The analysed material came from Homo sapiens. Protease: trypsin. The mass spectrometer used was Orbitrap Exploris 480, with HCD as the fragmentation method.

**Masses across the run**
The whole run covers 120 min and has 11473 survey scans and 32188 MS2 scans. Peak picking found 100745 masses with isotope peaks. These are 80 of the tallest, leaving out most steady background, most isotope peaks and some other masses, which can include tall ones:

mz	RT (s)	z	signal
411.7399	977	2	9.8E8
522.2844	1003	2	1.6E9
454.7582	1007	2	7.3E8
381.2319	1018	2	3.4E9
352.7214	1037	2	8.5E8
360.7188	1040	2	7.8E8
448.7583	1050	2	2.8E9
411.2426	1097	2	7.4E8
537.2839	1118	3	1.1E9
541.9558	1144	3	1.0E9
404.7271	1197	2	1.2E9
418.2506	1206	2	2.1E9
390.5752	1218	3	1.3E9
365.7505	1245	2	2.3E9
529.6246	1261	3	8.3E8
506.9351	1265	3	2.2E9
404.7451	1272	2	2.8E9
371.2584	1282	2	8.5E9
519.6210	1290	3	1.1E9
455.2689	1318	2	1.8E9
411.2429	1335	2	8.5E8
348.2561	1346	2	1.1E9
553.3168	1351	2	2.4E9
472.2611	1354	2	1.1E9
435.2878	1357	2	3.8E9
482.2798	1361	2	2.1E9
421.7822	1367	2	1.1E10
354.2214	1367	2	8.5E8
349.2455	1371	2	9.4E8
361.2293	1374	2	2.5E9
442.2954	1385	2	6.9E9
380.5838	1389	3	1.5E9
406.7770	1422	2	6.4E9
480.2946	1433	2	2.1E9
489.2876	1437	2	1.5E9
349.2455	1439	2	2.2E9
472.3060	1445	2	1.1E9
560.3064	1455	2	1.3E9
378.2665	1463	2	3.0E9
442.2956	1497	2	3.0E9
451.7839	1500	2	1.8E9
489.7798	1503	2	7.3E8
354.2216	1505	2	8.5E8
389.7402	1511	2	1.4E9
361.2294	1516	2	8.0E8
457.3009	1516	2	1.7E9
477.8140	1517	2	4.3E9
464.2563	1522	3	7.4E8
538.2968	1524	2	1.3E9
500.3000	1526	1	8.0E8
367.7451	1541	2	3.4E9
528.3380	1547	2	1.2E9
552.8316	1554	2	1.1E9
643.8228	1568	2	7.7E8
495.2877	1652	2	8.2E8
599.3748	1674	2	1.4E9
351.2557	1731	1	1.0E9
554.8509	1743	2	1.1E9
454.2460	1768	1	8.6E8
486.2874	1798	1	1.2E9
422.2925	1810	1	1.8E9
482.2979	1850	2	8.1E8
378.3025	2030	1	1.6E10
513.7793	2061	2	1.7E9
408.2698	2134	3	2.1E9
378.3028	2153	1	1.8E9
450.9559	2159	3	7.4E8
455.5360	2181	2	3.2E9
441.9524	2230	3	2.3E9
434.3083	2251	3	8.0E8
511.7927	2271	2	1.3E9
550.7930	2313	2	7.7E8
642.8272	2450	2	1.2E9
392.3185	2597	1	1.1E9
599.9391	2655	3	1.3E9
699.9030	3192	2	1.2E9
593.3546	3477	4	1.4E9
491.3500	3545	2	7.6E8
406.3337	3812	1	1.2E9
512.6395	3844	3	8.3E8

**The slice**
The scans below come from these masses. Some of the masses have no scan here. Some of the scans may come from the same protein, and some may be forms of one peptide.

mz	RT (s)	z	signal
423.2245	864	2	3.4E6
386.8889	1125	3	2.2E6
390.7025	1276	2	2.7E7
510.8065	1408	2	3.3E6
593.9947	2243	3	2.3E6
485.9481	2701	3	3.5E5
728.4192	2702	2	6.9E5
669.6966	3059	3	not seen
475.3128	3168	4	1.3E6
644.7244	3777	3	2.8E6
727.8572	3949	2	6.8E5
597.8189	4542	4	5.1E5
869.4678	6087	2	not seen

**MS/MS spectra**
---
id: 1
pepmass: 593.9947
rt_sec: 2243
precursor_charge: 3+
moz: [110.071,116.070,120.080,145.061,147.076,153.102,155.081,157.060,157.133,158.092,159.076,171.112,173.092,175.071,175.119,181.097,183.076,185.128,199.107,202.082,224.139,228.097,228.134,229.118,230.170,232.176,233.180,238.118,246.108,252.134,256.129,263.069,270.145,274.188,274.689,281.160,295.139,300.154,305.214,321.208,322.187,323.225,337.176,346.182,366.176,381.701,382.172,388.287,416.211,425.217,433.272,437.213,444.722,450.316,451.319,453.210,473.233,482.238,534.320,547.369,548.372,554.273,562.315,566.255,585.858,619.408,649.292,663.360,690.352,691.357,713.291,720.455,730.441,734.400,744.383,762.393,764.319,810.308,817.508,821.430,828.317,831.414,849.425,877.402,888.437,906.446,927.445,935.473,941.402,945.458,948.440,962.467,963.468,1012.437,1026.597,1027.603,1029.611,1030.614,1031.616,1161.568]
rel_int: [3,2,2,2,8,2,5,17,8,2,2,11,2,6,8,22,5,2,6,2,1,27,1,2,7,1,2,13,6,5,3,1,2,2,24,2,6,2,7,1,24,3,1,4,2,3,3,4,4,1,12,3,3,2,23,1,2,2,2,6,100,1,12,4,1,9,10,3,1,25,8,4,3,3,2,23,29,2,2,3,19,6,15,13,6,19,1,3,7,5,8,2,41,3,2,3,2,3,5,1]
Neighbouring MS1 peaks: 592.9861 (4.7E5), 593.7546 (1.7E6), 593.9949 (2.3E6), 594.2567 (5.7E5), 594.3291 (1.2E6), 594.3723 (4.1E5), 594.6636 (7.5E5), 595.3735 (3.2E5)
Assignment: (+304.21)-QEEASGGPTAPK(+304.21)
How sure: very high
Assignments: 145.061 = int SG | 155.081 = int GP | 159.076 = int AS | 171.112 = int PT-CO | 173.092 = int TA | 181.097 = int PT-H2O | 199.107 = int PT | 202.082 = int SGG | 238.118 = int GPT-H2O | 252.134 = int PTA-H2O | 256.129 = int GPT | 270.145 = int PTA | 274.689 = y2++ | 305.214 = whole tag | 433.272 = b1 | 451.319 = y1 | 534.320 = a2 | 548.372 = y2 | 562.315 = b2 | 619.408 = y3 | 663.360 = a3 | 691.357 = b3 | 720.455 = y4 | 734.400 = a4 | 744.383 = b4-H2O | 762.393 = b4 | 817.508 = y5 | 821.430 = a5 | 831.414 = b5-H2O | 849.425 = b5 | 888.437 = b6-H2O | 906.446 = b6 | 935.473 = a7 | 945.458 = b7-H2O | 963.468 = b7 | 1161.568 = b9

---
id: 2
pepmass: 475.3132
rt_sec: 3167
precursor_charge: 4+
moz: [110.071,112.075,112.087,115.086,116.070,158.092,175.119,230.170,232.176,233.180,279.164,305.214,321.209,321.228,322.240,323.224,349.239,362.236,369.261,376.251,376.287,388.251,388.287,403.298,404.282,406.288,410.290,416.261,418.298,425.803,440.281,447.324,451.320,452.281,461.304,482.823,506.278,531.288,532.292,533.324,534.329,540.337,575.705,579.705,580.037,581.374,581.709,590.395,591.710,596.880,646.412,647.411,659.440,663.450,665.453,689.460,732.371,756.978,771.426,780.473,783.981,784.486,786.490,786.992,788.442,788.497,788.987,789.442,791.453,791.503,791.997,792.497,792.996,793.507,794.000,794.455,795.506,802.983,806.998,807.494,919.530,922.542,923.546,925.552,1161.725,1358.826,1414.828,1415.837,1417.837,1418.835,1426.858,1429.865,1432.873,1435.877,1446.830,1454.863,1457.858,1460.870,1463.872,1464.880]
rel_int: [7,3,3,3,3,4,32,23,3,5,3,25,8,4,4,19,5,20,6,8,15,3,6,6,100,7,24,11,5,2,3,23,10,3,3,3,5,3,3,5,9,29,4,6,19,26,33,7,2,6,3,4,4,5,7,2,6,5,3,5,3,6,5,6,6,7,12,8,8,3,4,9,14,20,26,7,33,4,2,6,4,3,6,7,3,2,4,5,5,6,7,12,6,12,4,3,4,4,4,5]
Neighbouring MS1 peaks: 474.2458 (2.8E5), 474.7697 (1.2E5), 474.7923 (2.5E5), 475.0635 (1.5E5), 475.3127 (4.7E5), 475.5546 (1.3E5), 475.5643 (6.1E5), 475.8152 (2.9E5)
Assignment: (+304.21)-K(+304.21)LNDLVK(+304.21)R
How sure: very high
Assignments: 112.087 = imm. R-NH3 | 158.092 = y1-NH3 | 175.119 = y1 | 305.214 = whole tag | 369.261 = b1++ | 410.290 = y4++ | 425.803 = b2++ | 482.823 = b3++ | 540.337 = b4++ | 590.395 = y2-NH3 | 596.880 = b5++ | 646.412 = b6++ | 689.460 = y3-NH3 | 1161.725 = y7

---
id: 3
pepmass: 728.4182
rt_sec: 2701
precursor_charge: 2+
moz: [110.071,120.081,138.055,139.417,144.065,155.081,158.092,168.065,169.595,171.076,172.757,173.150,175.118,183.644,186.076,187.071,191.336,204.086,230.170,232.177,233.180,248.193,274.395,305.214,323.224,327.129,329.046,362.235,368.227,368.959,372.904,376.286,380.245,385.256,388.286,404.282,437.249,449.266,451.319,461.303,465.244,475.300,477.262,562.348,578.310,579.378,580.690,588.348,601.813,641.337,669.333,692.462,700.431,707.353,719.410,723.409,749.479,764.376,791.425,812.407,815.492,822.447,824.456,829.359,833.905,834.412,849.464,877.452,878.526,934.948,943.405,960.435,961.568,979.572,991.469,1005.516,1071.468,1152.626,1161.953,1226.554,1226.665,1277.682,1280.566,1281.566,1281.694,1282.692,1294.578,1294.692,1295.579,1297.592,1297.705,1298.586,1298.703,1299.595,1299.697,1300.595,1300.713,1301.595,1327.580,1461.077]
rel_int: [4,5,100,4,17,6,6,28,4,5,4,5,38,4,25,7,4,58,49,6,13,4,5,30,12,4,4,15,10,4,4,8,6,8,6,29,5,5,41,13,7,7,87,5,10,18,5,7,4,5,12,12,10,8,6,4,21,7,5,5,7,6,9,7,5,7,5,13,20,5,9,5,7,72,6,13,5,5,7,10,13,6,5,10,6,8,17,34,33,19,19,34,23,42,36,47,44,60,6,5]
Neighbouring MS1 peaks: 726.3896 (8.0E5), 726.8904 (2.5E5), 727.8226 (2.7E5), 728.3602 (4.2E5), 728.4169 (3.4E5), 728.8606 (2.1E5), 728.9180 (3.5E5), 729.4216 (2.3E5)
Assignment: (+304.21)-GN(+0.98)TEGLQK(+304.21)
How sure: very high
Assignments: 305.214 = whole tag | 362.235 = b1 | 449.266 = a2 | 451.319 = y1 | 477.262 = b2 | 562.348 = y2-NH3 | 578.310 = b3 | 579.378 = y2 | 692.462 = y3 | 707.353 = b4 | 719.410 = precursor-H2O++ | 749.479 = y4 | 764.376 = b5 | 849.464 = a6 | 877.452 = b6 | 878.526 = y5 | 961.568 = y6-H2O | 979.572 = y6 | 1005.516 = b7

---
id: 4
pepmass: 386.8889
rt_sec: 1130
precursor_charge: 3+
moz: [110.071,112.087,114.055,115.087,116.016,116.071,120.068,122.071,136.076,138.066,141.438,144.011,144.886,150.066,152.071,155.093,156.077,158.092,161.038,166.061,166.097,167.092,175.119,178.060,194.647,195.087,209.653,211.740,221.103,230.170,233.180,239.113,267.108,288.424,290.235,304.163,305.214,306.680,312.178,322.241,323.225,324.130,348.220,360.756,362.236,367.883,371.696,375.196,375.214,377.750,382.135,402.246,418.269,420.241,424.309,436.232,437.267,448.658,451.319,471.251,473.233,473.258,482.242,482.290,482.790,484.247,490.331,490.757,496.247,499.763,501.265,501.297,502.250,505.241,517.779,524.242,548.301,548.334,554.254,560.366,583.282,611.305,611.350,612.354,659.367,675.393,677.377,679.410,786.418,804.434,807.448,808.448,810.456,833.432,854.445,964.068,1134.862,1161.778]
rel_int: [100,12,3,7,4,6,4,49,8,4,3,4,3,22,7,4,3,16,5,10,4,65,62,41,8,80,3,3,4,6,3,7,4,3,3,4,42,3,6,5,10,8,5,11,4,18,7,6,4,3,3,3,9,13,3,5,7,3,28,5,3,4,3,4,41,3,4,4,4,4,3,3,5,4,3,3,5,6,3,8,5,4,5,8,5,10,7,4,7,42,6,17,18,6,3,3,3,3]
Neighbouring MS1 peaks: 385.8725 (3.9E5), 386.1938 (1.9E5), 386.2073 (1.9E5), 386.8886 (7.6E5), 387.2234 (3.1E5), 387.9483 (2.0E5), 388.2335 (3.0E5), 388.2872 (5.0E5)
Assignment: GHEDK(+304.21)IR
How sure: high
Assignments: 110.071 = imm. H | 112.087 = imm. R-NH3 | 158.092 = y1-NH3 | 167.092 = a2 | 175.119 = y1 | 195.087 = b2 | 305.214 = whole tag | 324.130 = b3 | 360.756 = y3++ | 367.883 = y6+++ | 382.135 = int HED | 418.269 = y4++ | 436.232 = b5++ | 482.790 = y5++ | 659.367 = int EDK(+304.21)-H2O | 677.377 = int EDK(+304.21)

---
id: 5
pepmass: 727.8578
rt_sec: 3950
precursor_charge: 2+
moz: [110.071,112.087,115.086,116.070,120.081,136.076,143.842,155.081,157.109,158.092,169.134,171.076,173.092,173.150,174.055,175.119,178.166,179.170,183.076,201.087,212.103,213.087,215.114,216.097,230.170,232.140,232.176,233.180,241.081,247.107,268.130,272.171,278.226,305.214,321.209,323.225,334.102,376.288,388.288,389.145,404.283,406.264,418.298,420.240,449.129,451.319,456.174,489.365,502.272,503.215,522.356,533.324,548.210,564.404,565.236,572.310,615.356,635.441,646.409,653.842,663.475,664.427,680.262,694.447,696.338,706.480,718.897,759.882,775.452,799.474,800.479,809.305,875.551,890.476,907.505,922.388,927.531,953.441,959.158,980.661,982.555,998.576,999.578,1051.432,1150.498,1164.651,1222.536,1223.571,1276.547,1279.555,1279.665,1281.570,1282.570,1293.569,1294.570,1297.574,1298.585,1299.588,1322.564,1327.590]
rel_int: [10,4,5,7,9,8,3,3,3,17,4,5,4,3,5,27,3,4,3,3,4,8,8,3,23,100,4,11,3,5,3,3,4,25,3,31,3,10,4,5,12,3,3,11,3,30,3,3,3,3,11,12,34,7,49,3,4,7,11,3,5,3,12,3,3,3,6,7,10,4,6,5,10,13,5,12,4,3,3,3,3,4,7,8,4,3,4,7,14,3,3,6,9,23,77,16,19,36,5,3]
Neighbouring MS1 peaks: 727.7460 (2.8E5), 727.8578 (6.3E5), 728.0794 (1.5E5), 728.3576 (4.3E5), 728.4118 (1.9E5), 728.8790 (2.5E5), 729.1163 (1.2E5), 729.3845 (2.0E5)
Assignment: (+304.21)-VELQC(+57.02)EC(+57.02)GR
How sure: high
Assignments: 112.087 = imm. R-NH3 | 157.109 = y1-H2O | 158.092 = y1-NH3 | 175.119 = y1 | 215.114 = y2-NH3 | 232.140 = y2 | 305.214 = whole tag | 376.288 = a1 | 404.283 = b1 | 533.324 = b2 | 646.409 = b3 | 809.305 = y6 | 922.388 = y7 | 1051.432 = y8 | 1223.571 = b7

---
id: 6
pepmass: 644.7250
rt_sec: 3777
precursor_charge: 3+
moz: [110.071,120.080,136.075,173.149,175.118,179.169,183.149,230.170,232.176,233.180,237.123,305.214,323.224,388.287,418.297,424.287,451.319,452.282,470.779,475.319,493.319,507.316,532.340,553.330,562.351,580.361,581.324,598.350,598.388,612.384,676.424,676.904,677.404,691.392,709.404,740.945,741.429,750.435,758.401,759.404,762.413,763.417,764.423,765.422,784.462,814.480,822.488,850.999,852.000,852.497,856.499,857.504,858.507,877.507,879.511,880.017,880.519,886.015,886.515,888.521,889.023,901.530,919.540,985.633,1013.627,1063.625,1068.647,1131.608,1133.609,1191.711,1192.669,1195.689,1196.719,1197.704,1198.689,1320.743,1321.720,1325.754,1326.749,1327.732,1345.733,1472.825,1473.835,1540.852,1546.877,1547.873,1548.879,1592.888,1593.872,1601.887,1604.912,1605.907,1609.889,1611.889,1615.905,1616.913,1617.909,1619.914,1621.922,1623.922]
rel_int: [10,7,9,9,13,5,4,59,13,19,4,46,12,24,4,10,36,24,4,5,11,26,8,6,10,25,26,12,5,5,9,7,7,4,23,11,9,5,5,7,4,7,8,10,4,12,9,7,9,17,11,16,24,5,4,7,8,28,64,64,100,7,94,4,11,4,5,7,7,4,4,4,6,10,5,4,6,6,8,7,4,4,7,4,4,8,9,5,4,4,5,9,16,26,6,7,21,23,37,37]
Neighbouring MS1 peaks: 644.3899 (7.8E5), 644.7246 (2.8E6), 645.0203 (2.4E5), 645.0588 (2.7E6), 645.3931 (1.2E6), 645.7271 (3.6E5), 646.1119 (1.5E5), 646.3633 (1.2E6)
Assignment: (+304.21)-FEK(+304.21)PLEEK(+304.21)
How sure: very high
Assignments: 120.080 = imm. F | 305.214 = whole tag | 424.287 = a1 | 451.319 = y1 | 452.282 = b1 | 507.316 = b3++ | 553.330 = a2 | 562.351 = y2-H2O | 580.361 = y2 | 581.324 = b2 | 612.384 = b5++ | 676.424 = y6++ | 676.904 = b6++ | 677.404 = b6++ iso1 | 691.392 = y3-H2O | 709.404 = y3 | 740.945 = y7++ | 741.429 = b7++ | 822.488 = y4 | 901.530 = y5-H2O | 919.540 = y5 | 985.633 = a3 | 1013.627 = b3

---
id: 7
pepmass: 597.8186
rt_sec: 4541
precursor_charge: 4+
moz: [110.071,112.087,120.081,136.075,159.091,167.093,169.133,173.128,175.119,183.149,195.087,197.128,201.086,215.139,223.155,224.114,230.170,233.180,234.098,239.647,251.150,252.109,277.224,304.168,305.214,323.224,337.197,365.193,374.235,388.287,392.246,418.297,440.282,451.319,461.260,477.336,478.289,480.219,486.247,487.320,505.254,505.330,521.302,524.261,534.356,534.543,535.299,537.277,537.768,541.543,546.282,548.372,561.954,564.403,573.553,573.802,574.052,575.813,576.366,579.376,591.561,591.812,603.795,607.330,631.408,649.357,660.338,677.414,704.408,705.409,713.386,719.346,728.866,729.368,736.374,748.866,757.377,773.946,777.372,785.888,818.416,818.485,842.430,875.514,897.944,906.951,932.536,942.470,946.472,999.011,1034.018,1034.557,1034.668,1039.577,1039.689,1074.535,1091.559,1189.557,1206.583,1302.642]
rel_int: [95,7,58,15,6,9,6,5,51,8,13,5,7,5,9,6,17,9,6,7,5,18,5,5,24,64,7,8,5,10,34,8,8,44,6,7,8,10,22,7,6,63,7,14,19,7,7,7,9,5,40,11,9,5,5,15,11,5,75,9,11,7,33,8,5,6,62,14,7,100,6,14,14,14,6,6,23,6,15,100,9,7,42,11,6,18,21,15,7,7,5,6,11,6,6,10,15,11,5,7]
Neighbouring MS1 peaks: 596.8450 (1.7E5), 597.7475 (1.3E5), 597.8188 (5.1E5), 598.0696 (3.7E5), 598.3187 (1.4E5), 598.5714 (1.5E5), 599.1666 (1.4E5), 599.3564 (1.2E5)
Assignment: (+304.21)-SLAELGGHLDQQVEEFRR
How sure: very high
Assignments: 110.071 = imm. H | 112.087 = imm. R-NH3 | 120.081 = imm. F | 167.093 = int GH-CO | 175.119 = y1 | 195.087 = int GH | 201.086 = int AE | 223.155 = int HL-CO | 239.647 = y3++ | 251.150 = int HL | 252.109 = int GGH | 304.168 = y4++ | 305.214 = whole tag | 365.193 = int LGGH | 392.246 = b1 | 461.260 = y3-NH3 | 477.336 = a2 | 478.289 = y3 | 486.247 = y11+++ | 487.320 = b2-H2O | 505.254 = y12+++ | 505.330 = b2 | 524.261 = y13+++ | 535.299 = b8++ | 537.277 = y8-H2O++ | 537.768 = y8-NH3++ | 546.282 = y8++ | 548.372 = a3 | 561.954 = y14+++ | 576.366 = b3 | 603.795 = y9++ | 607.330 = y4 | 649.357 = b10++ | 660.338 = y10++ | 677.414 = a4 | 705.409 = b4 | 713.386 = b11++ | 719.346 = y5-NH3 | 728.866 = y11++ | 729.368 = y11++ iso1 | 736.374 = y5 | 748.866 = y12-NH3++ | 757.377 = y12++ | 777.372 = y13-NH3++ | 785.888 = y13++ | 818.416 = y6-NH3 | 842.430 = y14++ | 875.514 = b6 | 897.944 = y15-H2O++ | 906.951 = y15++ | 932.536 = b7 | 942.470 = y16++ | 946.472 = y7-NH3 | 999.011 = y17++ | 1074.535 = y8-NH3 | 1091.559 = y8 | 1189.557 = y9-NH3 | 1206.583 = y9 | 1302.642 = y10-NH3

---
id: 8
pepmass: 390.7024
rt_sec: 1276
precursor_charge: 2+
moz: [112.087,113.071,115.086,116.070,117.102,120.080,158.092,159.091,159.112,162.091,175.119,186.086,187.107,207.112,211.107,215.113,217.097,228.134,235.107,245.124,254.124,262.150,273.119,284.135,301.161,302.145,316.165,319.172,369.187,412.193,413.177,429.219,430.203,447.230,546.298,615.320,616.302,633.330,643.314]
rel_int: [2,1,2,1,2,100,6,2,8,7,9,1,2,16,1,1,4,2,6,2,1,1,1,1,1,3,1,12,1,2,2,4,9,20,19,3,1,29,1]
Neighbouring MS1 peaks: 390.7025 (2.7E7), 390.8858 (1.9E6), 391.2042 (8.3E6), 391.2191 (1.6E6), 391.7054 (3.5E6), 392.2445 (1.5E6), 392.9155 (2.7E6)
Assignment: no peptide assigned

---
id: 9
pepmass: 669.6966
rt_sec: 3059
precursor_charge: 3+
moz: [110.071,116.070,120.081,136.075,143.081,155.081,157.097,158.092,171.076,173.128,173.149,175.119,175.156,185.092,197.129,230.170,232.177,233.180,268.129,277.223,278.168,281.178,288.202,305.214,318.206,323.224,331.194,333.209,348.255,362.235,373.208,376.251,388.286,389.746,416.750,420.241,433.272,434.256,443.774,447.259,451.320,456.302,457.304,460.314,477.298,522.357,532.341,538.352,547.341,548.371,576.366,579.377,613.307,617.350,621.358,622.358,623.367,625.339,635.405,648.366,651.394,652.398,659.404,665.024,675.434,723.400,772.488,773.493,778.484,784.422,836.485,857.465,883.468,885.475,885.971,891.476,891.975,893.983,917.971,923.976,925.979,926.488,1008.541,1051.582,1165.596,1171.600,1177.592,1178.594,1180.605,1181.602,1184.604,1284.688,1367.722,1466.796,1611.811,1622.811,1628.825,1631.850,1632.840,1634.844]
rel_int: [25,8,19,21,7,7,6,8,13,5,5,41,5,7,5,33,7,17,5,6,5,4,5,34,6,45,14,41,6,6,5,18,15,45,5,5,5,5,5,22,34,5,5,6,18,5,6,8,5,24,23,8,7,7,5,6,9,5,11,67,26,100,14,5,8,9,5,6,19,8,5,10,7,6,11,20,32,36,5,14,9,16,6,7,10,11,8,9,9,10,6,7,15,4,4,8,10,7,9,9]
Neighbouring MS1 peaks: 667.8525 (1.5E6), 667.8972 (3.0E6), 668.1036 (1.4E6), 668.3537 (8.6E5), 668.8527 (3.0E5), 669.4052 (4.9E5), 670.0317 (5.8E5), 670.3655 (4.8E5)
Assignment: (+304.21)-ATVM(+15.99)LYDDGNK(+304.21)R
How sure: very high
Assignments: 136.075 = imm. Y | 158.092 = y1-NH3 | 175.119 = y1 | 305.214 = whole tag | 348.255 = a1 | 376.251 = b1 | 389.746 = y4++ | 447.259 = y5++ | 477.298 = b2 | 548.371 = a3 | 576.366 = b3 | 648.366 = precursor-CH4SO+++ | 659.404 = b4-CH4SO | 723.400 = b4 | 772.488 = b5-CH4SO | 778.484 = y4 | 836.485 = b5 | 1008.541 = y6 | 1165.596 = b8-CH4SO | 1171.600 = y7 | 1284.688 = y8 | 1367.722 = y9-CH4SO | 1466.796 = y10-CH4SO

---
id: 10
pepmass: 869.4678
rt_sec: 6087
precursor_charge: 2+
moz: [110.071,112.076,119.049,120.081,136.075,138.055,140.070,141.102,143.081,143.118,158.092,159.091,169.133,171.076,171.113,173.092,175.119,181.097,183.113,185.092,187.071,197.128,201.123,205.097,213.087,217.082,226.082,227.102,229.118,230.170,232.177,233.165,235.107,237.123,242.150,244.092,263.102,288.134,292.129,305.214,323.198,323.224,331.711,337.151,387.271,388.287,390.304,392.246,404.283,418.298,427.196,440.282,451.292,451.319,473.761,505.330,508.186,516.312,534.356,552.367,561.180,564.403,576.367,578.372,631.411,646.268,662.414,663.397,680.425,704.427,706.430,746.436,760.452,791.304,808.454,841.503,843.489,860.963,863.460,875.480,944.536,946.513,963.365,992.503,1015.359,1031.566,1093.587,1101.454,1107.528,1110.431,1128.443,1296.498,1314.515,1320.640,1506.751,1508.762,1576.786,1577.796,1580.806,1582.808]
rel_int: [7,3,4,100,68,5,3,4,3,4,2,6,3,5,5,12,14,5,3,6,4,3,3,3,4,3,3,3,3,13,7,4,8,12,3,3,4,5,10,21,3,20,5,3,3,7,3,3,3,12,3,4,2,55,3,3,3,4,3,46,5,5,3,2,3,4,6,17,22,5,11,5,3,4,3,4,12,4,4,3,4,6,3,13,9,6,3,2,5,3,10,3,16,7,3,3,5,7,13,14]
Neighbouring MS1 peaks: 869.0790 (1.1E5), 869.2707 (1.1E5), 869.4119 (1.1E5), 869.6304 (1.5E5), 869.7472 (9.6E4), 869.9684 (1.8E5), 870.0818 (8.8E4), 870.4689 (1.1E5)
Assignment: (+304.21)-LNVDEAFEQ(+0.98)LVR
How sure: high
Assignments: 120.081 = imm. F | 158.092 = y1-NH3 | 175.119 = y1 | 305.214 = whole tag | 387.271 = y3 | 390.304 = a1 | 418.298 = b1 | 516.312 = y4 | 631.411 = b3 | 746.436 = b4 | 860.963 = precursor-NH3++ | 863.460 = y7 | 875.480 = b5 | 946.513 = b6 | 992.503 = y8 | 1093.587 = b7 | 1107.528 = y9 | 1320.640 = y11

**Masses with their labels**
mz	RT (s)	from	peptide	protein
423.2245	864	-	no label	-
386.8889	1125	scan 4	GHEDK(+304.21)IR	EHD2
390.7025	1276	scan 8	no label	-
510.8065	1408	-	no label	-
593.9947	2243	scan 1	(+304.21)-QEEASGGPTAPK(+304.21)	VASP
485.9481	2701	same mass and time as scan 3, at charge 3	(+304.21)-GN(+0.98)TEGLQK(+304.21)	APOA4
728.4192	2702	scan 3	(+304.21)-GN(+0.98)TEGLQK(+304.21)	APOA4
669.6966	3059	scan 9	(+304.21)-ATVM(+15.99)LYDDGNK(+304.21)R	VASP
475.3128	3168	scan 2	(+304.21)-K(+304.21)LNDLVK(+304.21)R	EHD2
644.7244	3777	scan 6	(+304.21)-FEK(+304.21)PLEEK(+304.21)	SERBP1
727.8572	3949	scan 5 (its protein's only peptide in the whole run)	(+304.21)-VELQC(+57.02)EC(+57.02)GR	NFX1 (rests on one peptide)
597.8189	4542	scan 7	(+304.21)-SLAELGGHLDQQVEEFRR	APOA4
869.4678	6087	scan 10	(+304.21)-LNVDEAFEQ(+0.98)LVR	RRAS

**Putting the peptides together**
- Scans 1 and 9: 2 peptides of Vasodilator-stimulated phosphoprotein (VASP, P50552). These scans cover residues 11-22 and 241-252 of its 380 residues.
- Scans 2 and 4: 2 peptides of EH domain-containing protein 2 (EHD2, Q9NZN4). These scans cover residues 209-215 and 293-300 of its 543 residues.
- Scans 3 and 7: 2 peptides of Apolipoprotein A-IV (APOA4, P06727). These scans cover residues 280-305 of its 396 residues.